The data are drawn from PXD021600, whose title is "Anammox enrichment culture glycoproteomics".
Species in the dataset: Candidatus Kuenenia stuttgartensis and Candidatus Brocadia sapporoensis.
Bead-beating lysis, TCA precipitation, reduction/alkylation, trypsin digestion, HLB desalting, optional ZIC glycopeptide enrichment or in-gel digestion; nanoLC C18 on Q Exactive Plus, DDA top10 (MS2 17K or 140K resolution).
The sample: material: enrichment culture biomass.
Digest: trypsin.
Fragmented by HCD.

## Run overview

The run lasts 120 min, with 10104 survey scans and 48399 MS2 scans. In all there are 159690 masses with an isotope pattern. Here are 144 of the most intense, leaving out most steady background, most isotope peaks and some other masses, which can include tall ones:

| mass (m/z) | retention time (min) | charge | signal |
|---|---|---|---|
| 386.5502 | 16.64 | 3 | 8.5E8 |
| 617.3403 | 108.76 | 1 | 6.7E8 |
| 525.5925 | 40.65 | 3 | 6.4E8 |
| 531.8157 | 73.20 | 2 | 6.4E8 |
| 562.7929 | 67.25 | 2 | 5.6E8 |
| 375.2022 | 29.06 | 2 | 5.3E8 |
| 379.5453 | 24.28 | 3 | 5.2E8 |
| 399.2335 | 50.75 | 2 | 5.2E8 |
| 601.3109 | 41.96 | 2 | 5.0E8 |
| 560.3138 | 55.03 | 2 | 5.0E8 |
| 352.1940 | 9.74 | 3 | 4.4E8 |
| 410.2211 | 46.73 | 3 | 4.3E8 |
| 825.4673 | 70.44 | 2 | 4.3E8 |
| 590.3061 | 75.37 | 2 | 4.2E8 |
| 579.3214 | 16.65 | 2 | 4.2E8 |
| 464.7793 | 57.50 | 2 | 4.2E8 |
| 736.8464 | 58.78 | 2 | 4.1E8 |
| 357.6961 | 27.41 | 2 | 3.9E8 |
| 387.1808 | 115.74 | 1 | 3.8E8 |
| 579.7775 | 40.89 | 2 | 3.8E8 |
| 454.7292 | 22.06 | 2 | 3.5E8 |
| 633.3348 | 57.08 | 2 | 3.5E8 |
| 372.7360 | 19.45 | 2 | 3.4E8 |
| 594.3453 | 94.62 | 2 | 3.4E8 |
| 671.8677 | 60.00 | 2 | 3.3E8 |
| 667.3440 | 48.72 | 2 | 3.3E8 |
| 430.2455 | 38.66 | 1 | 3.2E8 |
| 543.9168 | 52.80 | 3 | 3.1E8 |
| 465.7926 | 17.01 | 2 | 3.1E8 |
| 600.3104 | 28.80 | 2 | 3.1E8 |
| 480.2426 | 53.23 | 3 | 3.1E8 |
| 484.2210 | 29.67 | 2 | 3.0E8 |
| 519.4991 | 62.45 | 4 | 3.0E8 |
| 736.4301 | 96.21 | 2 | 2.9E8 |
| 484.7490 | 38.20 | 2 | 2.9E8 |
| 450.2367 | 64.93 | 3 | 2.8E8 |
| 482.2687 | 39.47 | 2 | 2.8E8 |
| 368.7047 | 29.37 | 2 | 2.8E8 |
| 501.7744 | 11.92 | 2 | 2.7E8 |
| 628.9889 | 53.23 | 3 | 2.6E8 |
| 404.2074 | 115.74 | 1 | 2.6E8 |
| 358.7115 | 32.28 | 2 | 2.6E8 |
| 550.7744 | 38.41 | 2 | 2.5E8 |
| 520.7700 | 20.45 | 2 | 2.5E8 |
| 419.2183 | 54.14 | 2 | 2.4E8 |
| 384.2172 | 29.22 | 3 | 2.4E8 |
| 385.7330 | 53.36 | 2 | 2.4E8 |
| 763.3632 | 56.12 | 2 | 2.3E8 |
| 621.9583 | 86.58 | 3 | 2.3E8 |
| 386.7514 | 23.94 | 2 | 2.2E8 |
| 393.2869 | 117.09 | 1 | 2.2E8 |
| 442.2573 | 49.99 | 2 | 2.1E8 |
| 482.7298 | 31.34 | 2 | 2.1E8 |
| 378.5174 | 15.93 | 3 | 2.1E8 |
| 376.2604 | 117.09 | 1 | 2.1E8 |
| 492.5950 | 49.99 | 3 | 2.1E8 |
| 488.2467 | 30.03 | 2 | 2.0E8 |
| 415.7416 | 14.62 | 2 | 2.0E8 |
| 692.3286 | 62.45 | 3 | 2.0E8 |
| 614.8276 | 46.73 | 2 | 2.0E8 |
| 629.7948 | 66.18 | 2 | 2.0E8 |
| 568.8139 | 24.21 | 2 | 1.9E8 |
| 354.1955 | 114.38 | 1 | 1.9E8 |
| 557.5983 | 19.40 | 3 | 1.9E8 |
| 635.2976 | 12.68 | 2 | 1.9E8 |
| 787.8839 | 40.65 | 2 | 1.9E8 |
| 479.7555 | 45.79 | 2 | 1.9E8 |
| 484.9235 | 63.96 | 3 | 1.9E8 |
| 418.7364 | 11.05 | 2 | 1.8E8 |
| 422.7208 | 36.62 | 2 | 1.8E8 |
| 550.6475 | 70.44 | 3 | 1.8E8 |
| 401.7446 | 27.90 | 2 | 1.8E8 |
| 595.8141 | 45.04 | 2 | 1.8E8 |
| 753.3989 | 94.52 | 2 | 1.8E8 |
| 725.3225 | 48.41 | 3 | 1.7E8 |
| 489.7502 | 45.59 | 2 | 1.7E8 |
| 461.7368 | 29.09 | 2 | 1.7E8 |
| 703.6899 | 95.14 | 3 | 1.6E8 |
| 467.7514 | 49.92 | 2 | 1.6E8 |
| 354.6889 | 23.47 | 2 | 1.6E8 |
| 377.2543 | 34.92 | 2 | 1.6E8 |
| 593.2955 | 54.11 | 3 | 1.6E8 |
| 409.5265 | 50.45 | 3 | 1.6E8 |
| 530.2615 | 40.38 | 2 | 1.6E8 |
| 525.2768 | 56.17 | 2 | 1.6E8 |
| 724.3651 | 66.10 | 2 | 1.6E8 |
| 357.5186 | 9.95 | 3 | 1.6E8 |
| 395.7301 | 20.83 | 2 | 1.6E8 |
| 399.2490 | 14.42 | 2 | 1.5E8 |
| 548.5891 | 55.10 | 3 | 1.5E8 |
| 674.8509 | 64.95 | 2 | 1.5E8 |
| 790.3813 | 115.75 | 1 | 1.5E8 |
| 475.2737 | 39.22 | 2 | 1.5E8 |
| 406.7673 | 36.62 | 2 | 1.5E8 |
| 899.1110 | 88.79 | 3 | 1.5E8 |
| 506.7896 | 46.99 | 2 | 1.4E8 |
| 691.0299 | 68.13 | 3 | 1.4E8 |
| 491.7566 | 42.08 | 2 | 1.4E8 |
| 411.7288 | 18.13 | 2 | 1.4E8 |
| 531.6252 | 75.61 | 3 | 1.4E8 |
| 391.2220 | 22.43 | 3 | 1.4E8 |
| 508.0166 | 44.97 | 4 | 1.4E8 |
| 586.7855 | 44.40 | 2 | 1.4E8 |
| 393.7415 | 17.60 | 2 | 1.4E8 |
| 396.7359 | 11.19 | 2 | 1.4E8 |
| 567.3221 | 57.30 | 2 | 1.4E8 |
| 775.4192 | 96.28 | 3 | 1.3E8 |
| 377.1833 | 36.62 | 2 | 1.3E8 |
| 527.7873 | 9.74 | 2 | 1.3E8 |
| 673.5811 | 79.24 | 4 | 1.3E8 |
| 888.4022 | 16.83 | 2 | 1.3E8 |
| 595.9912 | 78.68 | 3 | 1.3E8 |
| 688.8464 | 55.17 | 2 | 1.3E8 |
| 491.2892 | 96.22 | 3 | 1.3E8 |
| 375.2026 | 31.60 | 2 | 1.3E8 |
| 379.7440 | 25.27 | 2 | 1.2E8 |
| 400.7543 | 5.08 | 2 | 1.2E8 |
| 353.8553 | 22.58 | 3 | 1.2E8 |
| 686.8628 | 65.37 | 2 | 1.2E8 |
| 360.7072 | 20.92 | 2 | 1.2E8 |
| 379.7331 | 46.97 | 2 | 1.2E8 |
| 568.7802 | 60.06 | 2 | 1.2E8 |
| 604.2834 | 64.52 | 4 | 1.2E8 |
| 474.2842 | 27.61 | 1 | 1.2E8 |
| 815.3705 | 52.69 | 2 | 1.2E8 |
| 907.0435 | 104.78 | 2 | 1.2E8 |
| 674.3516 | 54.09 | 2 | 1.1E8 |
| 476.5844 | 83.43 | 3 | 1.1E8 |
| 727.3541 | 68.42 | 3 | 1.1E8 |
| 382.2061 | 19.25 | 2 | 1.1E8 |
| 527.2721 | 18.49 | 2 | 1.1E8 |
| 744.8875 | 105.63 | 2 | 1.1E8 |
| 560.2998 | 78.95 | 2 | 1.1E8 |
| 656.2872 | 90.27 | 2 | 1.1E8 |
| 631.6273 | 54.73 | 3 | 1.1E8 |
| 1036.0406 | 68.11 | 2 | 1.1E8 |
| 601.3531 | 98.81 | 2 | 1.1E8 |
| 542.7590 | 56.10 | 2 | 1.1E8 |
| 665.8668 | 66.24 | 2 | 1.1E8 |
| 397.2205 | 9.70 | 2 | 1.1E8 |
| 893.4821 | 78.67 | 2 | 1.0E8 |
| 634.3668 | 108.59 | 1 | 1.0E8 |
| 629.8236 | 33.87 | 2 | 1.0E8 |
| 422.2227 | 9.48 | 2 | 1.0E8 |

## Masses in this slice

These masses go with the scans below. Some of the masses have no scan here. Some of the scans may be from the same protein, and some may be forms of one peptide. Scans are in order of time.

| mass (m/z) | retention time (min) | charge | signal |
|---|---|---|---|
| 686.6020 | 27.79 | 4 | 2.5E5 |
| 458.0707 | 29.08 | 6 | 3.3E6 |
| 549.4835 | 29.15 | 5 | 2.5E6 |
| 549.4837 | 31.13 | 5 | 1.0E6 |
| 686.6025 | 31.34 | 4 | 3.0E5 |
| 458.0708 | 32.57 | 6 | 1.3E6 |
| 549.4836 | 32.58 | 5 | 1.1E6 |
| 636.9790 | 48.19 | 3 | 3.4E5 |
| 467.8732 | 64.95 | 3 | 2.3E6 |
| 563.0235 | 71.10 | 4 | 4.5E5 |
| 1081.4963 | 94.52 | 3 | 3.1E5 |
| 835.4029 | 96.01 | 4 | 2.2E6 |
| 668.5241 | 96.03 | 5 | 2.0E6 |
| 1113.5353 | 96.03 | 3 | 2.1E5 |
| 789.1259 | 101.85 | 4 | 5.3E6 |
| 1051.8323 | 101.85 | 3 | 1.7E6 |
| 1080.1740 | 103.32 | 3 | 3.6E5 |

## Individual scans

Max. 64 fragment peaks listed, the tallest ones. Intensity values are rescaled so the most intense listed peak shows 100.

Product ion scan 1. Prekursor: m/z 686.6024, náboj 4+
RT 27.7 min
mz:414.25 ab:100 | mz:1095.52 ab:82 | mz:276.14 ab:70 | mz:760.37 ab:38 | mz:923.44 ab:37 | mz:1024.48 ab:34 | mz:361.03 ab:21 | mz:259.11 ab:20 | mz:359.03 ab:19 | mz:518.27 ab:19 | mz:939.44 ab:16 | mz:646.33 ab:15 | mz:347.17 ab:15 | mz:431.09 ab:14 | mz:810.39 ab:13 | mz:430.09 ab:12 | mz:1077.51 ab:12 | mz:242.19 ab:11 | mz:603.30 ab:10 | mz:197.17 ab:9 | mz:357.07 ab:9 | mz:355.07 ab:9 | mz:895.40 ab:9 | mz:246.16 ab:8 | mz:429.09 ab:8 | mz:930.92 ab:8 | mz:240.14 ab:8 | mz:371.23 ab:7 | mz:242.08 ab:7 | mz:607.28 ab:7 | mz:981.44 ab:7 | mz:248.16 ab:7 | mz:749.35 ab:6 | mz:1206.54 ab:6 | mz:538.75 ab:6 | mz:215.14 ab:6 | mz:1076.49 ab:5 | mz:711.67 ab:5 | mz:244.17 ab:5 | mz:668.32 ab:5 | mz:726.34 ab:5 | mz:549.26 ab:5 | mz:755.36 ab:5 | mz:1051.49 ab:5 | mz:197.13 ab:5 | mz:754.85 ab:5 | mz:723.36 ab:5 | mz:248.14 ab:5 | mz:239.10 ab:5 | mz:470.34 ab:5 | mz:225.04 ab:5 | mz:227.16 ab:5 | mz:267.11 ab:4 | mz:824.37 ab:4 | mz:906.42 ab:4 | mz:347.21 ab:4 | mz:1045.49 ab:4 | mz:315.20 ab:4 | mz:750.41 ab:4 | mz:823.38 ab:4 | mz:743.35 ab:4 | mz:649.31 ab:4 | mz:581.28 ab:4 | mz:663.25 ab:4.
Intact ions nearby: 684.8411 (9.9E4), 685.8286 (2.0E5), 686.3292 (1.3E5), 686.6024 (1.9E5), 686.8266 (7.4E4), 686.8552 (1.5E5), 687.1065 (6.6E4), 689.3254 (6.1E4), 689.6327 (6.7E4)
Rank 1: KLKELGITAGSHSAHHHESGHDPAAR
Reliability: 99%
Close rivals: n/a
Assignments:
246.16 y2
414.25 y4
723.36 y7
810.39 y8
939.44 y9
1076.49 y10
538.75 y10++
607.28 y11++
754.85 y14++
823.38 y15++
549.26 y15+++
895.40 y17++
930.92 y18++
981.44 y19++
242.19 b2
649.31 y6-NH3
240.14 internal PAA
371.23 internal LKE
755.36 y14++ isotope

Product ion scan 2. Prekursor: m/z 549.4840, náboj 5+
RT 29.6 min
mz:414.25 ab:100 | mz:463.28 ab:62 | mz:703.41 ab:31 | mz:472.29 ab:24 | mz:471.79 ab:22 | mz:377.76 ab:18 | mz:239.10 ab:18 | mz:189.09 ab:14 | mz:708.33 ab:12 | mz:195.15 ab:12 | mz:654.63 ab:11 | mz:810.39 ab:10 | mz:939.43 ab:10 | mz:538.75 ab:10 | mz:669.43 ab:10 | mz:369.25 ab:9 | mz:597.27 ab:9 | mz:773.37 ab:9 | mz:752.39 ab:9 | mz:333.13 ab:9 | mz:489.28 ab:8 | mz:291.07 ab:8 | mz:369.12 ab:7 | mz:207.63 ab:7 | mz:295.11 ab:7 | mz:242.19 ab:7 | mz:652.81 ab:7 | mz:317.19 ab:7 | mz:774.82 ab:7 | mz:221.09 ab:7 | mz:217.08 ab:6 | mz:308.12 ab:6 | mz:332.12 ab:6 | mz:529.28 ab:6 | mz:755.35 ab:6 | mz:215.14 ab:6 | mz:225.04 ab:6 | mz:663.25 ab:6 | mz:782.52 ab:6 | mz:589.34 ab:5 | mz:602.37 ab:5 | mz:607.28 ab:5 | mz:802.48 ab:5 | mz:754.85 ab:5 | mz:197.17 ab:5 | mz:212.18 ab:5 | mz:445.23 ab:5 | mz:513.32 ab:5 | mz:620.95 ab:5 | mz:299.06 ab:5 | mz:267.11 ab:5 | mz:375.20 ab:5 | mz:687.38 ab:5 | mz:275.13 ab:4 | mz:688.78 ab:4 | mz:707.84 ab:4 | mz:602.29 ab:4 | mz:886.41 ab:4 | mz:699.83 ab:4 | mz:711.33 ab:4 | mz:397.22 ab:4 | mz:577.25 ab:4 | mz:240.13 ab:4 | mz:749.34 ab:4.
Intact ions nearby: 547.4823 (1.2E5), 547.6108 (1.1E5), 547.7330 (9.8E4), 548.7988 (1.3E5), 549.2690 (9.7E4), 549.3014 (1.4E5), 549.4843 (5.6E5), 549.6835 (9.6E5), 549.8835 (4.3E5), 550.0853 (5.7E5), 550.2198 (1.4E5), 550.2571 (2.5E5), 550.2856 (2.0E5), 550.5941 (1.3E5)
The same neutral mass as scan 1, in a different charge state, but 2 min later. Recurring here: scan 1's b2, y4, y8, y9, y10++, y11++ and y14++.
Rank 1: KLKELGITAGSHSAHHHESGHDPAAR
Reliability: 99%
Close rivals: n/a
Assignments:
317.19 y3
414.25 y4
207.63 y4++
529.28 y5
810.39 y8
939.43 y9
538.75 y10++
607.28 y11++
711.33 y13++
754.85 y14++
597.27 y17+++
620.95 y18+++
654.63 y19+++
242.19 b2
669.43 b6
782.52 b7
397.22 y4-NH3
240.13 internal PAA
755.35 y14++ isotope

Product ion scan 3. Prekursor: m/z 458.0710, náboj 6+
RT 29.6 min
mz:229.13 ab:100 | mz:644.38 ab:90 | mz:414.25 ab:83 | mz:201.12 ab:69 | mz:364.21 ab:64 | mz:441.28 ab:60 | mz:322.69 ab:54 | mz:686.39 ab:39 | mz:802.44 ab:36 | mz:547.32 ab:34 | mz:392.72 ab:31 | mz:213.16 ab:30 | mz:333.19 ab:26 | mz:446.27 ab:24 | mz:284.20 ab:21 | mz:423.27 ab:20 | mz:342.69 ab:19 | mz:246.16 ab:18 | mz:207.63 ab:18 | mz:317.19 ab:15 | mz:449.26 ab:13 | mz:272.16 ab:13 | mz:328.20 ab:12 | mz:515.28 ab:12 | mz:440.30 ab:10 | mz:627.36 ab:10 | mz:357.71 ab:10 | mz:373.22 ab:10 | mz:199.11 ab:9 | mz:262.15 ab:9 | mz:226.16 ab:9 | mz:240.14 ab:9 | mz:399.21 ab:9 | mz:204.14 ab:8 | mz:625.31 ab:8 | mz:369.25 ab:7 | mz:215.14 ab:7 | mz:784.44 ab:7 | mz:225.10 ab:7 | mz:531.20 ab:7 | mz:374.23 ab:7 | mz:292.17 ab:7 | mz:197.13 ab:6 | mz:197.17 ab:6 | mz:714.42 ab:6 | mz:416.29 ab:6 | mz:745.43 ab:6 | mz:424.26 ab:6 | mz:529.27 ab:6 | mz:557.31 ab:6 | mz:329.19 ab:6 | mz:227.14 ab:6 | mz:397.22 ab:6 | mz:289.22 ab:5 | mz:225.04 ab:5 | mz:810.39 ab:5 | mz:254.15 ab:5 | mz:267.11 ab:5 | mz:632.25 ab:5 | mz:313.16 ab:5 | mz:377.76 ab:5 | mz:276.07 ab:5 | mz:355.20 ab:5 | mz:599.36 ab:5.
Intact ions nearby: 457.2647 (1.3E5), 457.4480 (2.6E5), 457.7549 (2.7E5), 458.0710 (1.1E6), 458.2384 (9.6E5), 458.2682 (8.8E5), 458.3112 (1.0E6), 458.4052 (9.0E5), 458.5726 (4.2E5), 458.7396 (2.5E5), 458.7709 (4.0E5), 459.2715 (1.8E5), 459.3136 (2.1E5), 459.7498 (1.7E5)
Same neutral mass as scan 2, at another charge and at about the same time. Shared peaks include that scan's y3, y4, y4++, y5 and y8.
Rank 1: KLKELGITAGSHSAHHHESGHDPAAR
Reliability: 60%
Close rivals: n/a
Assignments:
246.16 y2
317.19 y3
414.25 y4
207.63 y4++
529.27 y5
810.39 y8
229.13 y2-NH3
397.22 y4-NH3
240.14 internal PAA
254.15 internal GIT-H2O
272.16 internal GIT
284.20 internal LGI

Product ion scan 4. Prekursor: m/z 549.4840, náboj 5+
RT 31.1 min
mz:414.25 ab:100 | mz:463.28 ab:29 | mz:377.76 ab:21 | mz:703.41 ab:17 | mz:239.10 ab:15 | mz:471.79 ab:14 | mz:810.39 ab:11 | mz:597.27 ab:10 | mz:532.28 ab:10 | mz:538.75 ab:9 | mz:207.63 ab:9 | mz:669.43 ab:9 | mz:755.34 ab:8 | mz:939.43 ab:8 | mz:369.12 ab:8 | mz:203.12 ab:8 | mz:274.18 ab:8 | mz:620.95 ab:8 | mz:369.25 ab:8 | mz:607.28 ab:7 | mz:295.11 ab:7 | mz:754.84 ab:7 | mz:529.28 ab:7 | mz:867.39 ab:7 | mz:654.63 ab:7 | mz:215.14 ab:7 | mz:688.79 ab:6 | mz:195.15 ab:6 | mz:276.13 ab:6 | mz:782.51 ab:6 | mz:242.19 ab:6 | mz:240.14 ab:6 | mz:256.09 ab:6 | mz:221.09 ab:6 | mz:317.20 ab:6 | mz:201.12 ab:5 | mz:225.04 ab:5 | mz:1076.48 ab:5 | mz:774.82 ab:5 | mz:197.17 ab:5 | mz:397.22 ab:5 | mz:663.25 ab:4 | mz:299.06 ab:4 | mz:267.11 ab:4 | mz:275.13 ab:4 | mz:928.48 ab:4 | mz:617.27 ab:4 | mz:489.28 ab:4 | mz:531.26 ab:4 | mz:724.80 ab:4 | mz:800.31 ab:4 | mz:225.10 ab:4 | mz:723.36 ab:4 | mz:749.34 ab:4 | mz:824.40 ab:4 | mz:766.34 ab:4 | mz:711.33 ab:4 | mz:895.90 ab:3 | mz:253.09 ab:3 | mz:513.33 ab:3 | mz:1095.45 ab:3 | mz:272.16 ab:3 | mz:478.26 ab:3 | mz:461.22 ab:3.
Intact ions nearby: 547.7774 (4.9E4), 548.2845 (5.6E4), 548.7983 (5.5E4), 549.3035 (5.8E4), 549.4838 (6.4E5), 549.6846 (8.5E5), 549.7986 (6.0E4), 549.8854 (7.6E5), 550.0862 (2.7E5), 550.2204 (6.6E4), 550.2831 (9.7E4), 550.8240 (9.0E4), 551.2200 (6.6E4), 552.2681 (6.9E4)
The same precursor as scan 2. Shared peaks include scan 2's y9, y10++, y11++, y13++, y14++, y17+++, y18+++ and y19+++.
Rank 1: KLKELGITAGSHSAHHHESGHDPAAR
Reliability: 99%
Close rivals: n/a
Assignments:
317.20 y3
414.25 y4
207.63 y4++
529.28 y5
810.39 y8
939.43 y9
1076.48 y10
538.75 y10++
607.28 y11++
711.33 y13++
754.84 y14++
597.27 y17+++
620.95 y18+++
654.63 y19+++
242.19 b2
669.43 b6
782.51 b7
397.22 y4-NH3
461.22 y9-H2O++
215.14 internal IT
225.10 internal SH
240.14 internal PAA
253.09 internal HD
267.11 internal HE
272.16 internal GIT
275.13 internal HH
755.34 y14++ isotope

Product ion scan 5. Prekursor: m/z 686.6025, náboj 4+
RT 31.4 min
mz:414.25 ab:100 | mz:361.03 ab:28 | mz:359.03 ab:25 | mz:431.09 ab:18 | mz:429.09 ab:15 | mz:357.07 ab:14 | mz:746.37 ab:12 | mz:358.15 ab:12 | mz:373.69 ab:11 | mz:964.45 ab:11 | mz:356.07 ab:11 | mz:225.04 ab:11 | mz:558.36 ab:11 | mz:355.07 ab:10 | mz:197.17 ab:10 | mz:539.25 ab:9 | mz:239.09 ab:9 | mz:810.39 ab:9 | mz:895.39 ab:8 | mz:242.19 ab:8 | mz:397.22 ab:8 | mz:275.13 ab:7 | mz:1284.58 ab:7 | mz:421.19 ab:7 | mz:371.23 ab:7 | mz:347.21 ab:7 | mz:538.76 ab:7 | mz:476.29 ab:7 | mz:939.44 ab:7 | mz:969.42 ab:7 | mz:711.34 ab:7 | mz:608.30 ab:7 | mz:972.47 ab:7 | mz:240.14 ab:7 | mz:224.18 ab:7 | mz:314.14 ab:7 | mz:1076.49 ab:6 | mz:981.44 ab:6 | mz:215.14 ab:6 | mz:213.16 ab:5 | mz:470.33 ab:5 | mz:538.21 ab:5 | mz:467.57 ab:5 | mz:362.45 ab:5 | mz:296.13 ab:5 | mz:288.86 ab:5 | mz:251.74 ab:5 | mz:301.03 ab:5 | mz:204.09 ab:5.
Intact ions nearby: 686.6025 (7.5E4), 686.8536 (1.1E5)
The same precursor as scan 1, but 4 min later. Recurring here: scan 1's b2, y4, y8, y9, y10, y10++, y17++ and y19++.
Rank 1: KLKELGITAGSHSAHHHESGHDPAAR
Reliability: 90%
Close rivals: n/a
Assignments:
414.25 y4
810.39 y8
939.44 y9
1076.49 y10
538.76 y10++
711.34 y13++
895.39 y17++
981.44 y19++
242.19 b2
397.22 y4-NH3
224.18 b2-H2O
240.14 internal PAA
371.23 internal LKE
421.19 internal HDPA

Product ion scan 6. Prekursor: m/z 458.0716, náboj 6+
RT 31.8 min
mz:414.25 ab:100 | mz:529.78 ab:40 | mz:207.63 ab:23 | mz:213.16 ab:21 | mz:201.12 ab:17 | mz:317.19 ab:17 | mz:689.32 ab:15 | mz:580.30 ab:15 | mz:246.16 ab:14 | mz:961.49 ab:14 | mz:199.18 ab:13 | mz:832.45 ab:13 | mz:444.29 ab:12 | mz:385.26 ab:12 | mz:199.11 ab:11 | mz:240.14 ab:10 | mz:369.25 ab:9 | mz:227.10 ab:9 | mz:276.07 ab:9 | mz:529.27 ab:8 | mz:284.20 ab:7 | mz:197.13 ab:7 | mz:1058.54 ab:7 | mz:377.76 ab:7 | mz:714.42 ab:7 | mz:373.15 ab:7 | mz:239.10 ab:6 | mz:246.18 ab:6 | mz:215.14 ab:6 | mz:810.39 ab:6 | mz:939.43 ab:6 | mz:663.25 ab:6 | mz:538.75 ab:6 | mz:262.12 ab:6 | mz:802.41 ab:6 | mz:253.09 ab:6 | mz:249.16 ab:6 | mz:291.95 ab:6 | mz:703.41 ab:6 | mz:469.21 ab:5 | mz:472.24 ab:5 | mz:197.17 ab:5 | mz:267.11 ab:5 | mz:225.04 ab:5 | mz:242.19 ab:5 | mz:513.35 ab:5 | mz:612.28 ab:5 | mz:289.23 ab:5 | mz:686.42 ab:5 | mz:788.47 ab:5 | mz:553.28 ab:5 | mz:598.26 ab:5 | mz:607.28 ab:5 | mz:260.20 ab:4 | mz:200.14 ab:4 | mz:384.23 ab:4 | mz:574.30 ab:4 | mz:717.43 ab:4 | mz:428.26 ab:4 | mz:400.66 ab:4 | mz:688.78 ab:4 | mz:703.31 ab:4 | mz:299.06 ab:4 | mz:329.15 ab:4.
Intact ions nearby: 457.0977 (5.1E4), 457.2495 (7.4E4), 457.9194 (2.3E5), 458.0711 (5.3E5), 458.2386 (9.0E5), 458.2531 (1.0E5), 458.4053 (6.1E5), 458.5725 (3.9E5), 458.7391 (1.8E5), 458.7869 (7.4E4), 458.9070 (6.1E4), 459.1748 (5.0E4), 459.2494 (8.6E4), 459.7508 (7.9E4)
Same neutral mass as scan 2, at another charge, but 2 min later. The peaks in common include that scan's y3, y4, y4++, y5, y8, y9, y10++ and y11++.
Rank 1: KLKELGITAGSHSAHHHESGHDPAAR
Reliability: 90%
Close rivals: n/a
Assignments:
246.16 y2
317.19 y3
414.25 y4
207.63 y4++
529.27 y5
810.39 y8
939.43 y9
538.75 y10++
607.28 y11++
242.19 b2
240.14 internal PAA
284.20 internal LGI

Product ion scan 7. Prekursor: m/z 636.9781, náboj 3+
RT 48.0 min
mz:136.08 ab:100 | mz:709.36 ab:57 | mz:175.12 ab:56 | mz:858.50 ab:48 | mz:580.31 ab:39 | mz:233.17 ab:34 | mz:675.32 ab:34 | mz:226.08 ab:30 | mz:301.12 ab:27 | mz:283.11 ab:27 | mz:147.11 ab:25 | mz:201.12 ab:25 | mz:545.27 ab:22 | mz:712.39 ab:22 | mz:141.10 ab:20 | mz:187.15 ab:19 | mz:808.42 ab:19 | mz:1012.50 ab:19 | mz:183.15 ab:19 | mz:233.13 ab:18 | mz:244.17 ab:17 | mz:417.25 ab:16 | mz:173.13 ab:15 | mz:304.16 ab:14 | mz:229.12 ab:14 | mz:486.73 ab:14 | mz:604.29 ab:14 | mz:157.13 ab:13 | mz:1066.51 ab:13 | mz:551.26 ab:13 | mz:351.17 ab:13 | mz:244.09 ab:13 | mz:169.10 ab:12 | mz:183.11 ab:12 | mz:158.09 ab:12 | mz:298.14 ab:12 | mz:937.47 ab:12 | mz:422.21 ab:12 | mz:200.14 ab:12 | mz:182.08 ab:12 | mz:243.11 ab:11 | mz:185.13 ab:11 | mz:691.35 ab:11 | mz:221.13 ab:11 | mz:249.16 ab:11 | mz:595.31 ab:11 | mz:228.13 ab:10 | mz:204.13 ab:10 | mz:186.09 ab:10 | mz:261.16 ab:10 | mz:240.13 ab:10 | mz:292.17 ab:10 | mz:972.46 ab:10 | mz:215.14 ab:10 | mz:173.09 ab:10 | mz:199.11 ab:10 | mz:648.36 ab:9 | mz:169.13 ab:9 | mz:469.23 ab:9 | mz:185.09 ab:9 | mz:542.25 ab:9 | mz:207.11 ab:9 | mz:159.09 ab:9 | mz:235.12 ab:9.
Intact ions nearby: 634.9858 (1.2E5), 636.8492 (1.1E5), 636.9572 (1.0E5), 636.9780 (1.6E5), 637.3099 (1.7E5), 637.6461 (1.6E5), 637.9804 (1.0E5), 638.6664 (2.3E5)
Rank 1: LDTHHAPAEEVEYIER
Reliability: 99%
Close rivals: n/a
Assignments:
175.12 y1
304.16 y2
417.25 y3
580.31 y4
709.36 y5
808.42 y6
937.47 y7
469.23 y7++
1066.51 y8
229.12 b2
604.29 b5
675.32 b6
422.21 b8++
972.46 b9
486.73 b9++
551.26 b10++
158.09 y1-NH3
691.35 y5-H2O
542.25 b10-H2O++
201.12 a2
141.10 internal AP-CO
169.10 internal AP
240.13 internal APA
298.14 internal PAE
136.08 imm Y

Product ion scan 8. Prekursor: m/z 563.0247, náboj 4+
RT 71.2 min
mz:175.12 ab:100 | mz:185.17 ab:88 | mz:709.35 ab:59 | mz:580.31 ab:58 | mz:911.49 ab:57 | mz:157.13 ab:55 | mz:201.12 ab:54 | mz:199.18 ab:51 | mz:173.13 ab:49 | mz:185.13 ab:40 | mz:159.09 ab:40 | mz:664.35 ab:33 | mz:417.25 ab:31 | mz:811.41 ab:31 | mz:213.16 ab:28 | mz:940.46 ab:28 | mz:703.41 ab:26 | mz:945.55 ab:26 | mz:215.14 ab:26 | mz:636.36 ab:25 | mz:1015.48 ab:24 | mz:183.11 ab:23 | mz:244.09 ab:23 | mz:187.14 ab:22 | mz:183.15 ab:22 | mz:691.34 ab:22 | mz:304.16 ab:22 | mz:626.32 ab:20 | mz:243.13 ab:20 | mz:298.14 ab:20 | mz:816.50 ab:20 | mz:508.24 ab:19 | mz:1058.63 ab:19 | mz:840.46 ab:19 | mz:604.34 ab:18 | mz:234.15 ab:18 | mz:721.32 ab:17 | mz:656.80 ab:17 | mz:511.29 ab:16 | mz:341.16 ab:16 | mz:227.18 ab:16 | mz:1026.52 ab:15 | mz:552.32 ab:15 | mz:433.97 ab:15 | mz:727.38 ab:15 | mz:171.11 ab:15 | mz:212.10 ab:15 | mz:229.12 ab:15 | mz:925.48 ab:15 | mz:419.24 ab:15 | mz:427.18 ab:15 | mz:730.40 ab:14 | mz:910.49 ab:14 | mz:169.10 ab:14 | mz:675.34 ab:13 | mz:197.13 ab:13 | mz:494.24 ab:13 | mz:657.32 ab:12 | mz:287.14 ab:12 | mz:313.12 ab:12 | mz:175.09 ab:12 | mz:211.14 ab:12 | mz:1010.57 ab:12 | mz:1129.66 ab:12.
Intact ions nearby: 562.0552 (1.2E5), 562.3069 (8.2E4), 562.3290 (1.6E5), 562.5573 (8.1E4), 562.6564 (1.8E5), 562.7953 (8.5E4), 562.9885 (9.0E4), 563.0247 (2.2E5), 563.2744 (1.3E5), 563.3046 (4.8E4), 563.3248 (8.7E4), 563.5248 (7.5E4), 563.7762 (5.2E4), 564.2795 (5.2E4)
Relative to scan 7, the neutral mass is about 340.16 Da heavier. Shared peaks include that scan's y1, y2, y3, y4 and y5. Shifted by that mass, divided by the ion's charge: scan 7's b6 to 1015.48 (b9 here), b9++ to 656.80 (b12++ here), b10++ to 721.32 (b13++ here).
Rank 1: PGWLDTHHAPAEEVEYIER
Reliability: 99%
Close rivals: n/a
Assignments:
175.12 y1
304.16 y2
417.25 y3
580.31 y4
709.35 y5
341.16 b3
1015.48 b9
508.24 b9++
656.80 b12++
721.32 b13++
287.14 y2-NH3
691.34 y5-H2O
298.14 internal PAE
427.18 internal PAEE
159.09 imm W

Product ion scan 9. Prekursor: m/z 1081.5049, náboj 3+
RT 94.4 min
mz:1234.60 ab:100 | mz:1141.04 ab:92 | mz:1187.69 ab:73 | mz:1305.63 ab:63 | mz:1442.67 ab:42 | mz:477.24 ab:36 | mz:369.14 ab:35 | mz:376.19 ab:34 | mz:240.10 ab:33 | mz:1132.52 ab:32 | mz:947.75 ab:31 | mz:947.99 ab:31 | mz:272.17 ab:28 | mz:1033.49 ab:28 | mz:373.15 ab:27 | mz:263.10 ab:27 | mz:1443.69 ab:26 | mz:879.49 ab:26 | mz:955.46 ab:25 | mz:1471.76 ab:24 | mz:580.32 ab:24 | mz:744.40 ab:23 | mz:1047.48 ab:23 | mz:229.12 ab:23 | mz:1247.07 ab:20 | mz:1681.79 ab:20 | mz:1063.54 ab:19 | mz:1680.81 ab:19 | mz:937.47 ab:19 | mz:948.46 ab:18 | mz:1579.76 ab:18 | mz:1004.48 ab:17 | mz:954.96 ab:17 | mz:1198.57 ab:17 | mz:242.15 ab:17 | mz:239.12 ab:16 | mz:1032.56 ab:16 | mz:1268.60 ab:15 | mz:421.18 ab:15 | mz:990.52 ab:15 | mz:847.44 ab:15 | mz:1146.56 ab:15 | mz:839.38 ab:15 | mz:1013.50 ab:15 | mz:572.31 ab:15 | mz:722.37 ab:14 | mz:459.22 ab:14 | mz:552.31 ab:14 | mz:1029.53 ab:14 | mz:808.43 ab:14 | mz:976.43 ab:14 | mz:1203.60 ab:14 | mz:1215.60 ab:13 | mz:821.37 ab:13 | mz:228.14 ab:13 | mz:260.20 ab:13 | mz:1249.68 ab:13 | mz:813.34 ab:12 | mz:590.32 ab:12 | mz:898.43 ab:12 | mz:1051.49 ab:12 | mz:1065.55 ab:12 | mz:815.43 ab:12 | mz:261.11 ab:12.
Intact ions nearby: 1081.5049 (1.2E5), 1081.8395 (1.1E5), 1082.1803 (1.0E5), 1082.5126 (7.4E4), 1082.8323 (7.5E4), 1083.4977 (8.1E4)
Compared with scan 7, this peptide measures about 1333.58 Da heavier. The peaks in common include that scan's y4, y6 and y7.
Rank 1: TIFDLC[+57.0215]PDPGW[+31.9898]LDTHHAPAEEVEYIER
Reliability: 85%
Close rivals: n/a
Assignments:
580.32 y4
808.43 y6
937.47 y7
1234.60 y10
1305.63 y11
1442.67 y12
1579.76 y13
1680.81 y14
898.43 y15++
954.96 y16++
1141.04 y19++
1198.57 y20++
1247.07 y21++
477.24 b4
590.32 b5
1132.52 y19-NH3++
459.22 b4-H2O
572.31 b5-H2O
373.15 internal PGW[+31.9898]
376.19 internal IFD
955.46 y16++ isotope

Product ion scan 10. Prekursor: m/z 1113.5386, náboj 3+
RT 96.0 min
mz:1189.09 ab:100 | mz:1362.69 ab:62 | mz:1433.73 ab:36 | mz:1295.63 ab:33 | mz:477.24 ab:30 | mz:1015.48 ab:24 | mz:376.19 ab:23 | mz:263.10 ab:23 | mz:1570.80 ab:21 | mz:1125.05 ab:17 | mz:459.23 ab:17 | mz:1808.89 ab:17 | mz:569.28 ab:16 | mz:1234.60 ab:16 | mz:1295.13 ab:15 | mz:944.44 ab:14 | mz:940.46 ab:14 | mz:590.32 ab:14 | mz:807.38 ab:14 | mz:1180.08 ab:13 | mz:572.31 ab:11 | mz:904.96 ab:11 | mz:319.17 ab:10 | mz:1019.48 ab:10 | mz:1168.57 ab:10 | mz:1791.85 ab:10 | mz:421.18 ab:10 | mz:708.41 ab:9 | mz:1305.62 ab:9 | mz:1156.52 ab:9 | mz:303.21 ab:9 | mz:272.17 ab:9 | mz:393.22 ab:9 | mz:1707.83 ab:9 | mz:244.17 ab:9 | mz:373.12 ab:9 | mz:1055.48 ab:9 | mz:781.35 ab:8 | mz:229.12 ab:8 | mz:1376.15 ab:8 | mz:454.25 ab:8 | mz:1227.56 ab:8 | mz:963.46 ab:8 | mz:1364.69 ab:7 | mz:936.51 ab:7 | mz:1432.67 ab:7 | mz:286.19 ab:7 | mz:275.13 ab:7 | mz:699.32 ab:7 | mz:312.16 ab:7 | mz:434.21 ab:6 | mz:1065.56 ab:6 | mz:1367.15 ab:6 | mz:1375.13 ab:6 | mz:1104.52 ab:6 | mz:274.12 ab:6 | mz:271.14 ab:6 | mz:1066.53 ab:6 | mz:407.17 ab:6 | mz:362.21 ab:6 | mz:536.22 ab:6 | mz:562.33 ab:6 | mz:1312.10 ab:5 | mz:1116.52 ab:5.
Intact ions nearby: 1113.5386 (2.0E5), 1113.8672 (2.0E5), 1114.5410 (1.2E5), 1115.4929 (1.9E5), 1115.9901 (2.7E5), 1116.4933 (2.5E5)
Compared with scan 9, this peptide measures about 96.10 Da heavier. The peaks in common include that scan's b4 and b5. Shifted by that mass, divided by the ion's charge: scan 9's y19++ to 1189.09 (y20++ here), y21++ to 1295.13 (y22++ here).
Rank 1: TIFDLC[+57.0215]PDPGWLDTHHAPAEEVEYIERK
Reliability: 99%
Close rivals: n/a
Assignments:
303.21 y2
708.41 y5
936.51 y7
1065.56 y8
1362.69 y11
1433.73 y12
1570.80 y13
1707.83 y14
1808.89 y15
904.96 y15++
1189.09 y20++
1295.13 y22++
1375.13 y23++
362.21 b3
477.24 b4
590.32 b5
1116.52 b10
286.19 y2-NH3
1791.85 y15-NH3
1180.08 y20-H2O++
459.23 b4-H2O
572.31 b5-H2O
944.44 b16-H2O++
562.33 a5
229.12 internal DL
263.10 internal FD
274.12 internal LC[+57.0215]
275.13 internal HH
373.12 internal C[+57.0215]PD
376.19 internal IFD
454.25 internal PGWL
536.22 internal FDLC[+57.0215]
569.28 internal PGWLD
1295.63 y22++ isotope

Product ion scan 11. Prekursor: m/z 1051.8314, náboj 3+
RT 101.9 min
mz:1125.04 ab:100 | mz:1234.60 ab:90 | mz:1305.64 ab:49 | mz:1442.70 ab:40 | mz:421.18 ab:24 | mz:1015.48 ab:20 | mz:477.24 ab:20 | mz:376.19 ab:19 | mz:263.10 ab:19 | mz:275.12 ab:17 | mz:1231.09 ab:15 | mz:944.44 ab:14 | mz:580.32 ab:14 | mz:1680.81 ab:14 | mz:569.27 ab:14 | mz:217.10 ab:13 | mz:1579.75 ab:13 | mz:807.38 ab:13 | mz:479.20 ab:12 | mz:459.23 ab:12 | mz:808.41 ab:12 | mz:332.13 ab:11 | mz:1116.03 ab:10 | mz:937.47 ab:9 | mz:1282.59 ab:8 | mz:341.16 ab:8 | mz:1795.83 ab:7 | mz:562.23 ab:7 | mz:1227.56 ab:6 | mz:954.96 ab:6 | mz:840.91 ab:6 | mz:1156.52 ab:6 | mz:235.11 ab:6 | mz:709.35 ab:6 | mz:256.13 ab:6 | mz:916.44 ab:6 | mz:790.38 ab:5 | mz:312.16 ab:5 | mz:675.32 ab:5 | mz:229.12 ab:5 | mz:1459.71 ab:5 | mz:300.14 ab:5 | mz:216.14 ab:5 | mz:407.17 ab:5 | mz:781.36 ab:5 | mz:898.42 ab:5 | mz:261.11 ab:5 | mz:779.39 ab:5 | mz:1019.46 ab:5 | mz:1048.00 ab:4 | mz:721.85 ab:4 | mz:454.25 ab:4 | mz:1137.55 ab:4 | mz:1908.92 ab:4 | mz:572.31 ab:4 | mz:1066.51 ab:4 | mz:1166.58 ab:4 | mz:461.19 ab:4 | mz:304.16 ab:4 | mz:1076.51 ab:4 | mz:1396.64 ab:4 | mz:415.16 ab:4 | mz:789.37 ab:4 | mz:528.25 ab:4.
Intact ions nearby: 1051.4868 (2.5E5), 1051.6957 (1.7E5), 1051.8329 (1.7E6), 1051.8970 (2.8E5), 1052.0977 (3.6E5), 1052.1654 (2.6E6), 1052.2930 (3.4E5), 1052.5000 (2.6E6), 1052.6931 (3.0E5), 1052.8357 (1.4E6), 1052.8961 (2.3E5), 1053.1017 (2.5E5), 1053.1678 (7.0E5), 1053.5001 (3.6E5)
Relative to scan 9, this peptide measures about 89.02 Da lighter. Shared peaks include that scan's y7, y10, y11, y12, y13, y14, y15++ and y16++.
Rank 1: TIFDLCPDPGWLDTHHAPAEEVEYIER
Reliability: 99%
Close rivals: n/a
Assignments:
304.16 y2
580.32 y4
709.35 y5
937.47 y7
1066.51 y8
1137.55 y9
569.27 y9++
1234.60 y10
1305.64 y11
1442.70 y12
721.85 y12++
1579.75 y13
1680.81 y14
840.91 y14++
1795.83 y15
898.42 y15++
1908.92 y16
954.96 y16++
1048.00 y17++
1076.51 y18++
1125.04 y19++
1231.09 y21++
1282.59 y22++
1396.64 y24++
477.24 b4
790.38 b7
1116.03 y19-H2O++
459.23 b4-H2O
572.31 b5-H2O
675.32 b6-H2O
1227.56 b11-H2O
217.10 internal LC
229.12 internal DL
235.11 internal FD-CO
263.10 internal FD
275.12 internal HH
332.13 internal DLC
341.16 internal PGW
376.19 internal IFD
454.25 internal PGWL
479.20 internal FDLC

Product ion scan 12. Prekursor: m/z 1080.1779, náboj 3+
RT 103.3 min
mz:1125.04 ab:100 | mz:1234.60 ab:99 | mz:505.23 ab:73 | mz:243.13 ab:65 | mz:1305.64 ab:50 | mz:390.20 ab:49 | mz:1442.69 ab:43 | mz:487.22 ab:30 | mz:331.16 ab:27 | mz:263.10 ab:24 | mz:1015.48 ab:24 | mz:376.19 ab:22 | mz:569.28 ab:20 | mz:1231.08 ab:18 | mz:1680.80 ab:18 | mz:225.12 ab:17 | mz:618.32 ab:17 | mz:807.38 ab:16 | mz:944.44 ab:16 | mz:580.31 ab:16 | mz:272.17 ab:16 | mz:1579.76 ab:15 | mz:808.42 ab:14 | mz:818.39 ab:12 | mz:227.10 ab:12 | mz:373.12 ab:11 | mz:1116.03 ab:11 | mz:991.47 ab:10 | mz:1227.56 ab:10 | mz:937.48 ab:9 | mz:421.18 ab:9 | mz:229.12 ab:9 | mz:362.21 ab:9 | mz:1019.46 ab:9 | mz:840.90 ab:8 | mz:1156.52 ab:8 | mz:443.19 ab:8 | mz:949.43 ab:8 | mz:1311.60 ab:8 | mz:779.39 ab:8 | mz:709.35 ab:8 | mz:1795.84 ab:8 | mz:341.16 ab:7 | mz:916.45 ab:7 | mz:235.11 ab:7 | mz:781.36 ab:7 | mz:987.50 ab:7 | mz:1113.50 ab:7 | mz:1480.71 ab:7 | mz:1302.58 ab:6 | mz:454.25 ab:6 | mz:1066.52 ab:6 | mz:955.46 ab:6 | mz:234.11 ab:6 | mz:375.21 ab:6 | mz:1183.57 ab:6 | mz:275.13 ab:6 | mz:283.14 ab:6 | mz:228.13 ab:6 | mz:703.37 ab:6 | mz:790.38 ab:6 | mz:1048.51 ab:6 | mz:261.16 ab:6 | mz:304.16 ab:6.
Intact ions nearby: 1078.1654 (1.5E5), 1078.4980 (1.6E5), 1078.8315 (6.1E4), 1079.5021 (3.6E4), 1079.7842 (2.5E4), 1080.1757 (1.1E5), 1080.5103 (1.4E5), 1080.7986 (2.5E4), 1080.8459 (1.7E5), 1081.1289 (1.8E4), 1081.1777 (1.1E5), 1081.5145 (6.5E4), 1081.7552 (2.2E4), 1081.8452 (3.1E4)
Against scan 11, this peptide measures about 85.04 Da heavier. The peaks in common include scan 11's y11, y12, y13, y14, y14++, y15, y19++ and y21++.
Rank 1: [+27.9949]-TIFDLC[+57.0215]PDPGWLDTHHAPAEEVEYIER
Reliability: 90%
Close rivals: n/a
Assignments:
304.16 y2
580.31 y4
709.35 y5
808.42 y6
937.48 y7
1066.52 y8
569.28 y9++
1234.60 y10
1305.64 y11
1442.69 y12
1579.76 y13
790.38 y13++
1680.80 y14
840.90 y14++
1795.84 y15
1125.04 y19++
1231.08 y21++
243.13 b2
390.20 b3
505.23 b4
618.32 b5
1048.51 y8-H2O
1116.03 y19-H2O++
1302.58 y22-NH3++
225.12 b2-H2O
487.22 b4-H2O
362.21 a3
229.12 internal DL
235.11 internal FD-CO
261.16 internal IF
263.10 internal FD
275.13 internal HH
341.16 internal PGW
373.12 internal C[+57.0215]PD
376.19 internal IFD
454.25 internal PGWL

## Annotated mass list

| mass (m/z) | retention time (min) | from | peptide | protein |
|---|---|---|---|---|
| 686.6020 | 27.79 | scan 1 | KLKELGITAGSHSAHHHESGHDPAAR | kustc0694 |
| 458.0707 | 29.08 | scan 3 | KLKELGITAGSHSAHHHESGHDPAAR (uncertain) | kustc0694, if the peptide is right |
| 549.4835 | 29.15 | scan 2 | KLKELGITAGSHSAHHHESGHDPAAR | kustc0694 |
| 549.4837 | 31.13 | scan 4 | KLKELGITAGSHSAHHHESGHDPAAR | kustc0694 |
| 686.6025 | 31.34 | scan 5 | KLKELGITAGSHSAHHHESGHDPAAR | kustc0694 |
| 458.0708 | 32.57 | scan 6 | KLKELGITAGSHSAHHHESGHDPAAR | kustc0694 |
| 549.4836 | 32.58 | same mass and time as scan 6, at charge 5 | KLKELGITAGSHSAHHHESGHDPAAR | kustc0694 |
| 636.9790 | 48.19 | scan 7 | LDTHHAPAEEVEYIER | kustc0694 |
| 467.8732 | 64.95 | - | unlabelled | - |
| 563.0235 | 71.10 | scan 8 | PGWLDTHHAPAEEVEYIER | kustc0694 |
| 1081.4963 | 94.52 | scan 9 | TIFDLC[+57.0215]PDPGW[+31.9898]LDTHHAPAEEVEYIER | kustc0694 |
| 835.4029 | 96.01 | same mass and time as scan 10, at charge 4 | TIFDLC[+57.0215]PDPGWLDTHHAPAEEVEYIERK | kustc0694 |
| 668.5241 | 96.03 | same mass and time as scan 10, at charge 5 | TIFDLC[+57.0215]PDPGWLDTHHAPAEEVEYIERK | kustc0694 |
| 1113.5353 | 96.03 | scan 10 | TIFDLC[+57.0215]PDPGWLDTHHAPAEEVEYIERK | kustc0694 |
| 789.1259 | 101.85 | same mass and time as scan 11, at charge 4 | TIFDLCPDPGWLDTHHAPAEEVEYIER | kustc0694 |
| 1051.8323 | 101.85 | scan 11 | TIFDLCPDPGWLDTHHAPAEEVEYIER | kustc0694 |
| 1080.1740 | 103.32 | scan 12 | [+27.9949]-TIFDLC[+57.0215]PDPGWLDTHHAPAEEVEYIER | kustc0694 |

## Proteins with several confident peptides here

- Scans 1, 2, 4, 5, 6, 7, 8, 9, 10, 11 and 12: 5 peptides of Hydrazine dehydrogenase (kustc0694, Q1PW30, Kuenenia stuttgartiensis). These scans cover residues 525-577 of its 582 residues. Scan 3 may belong here too.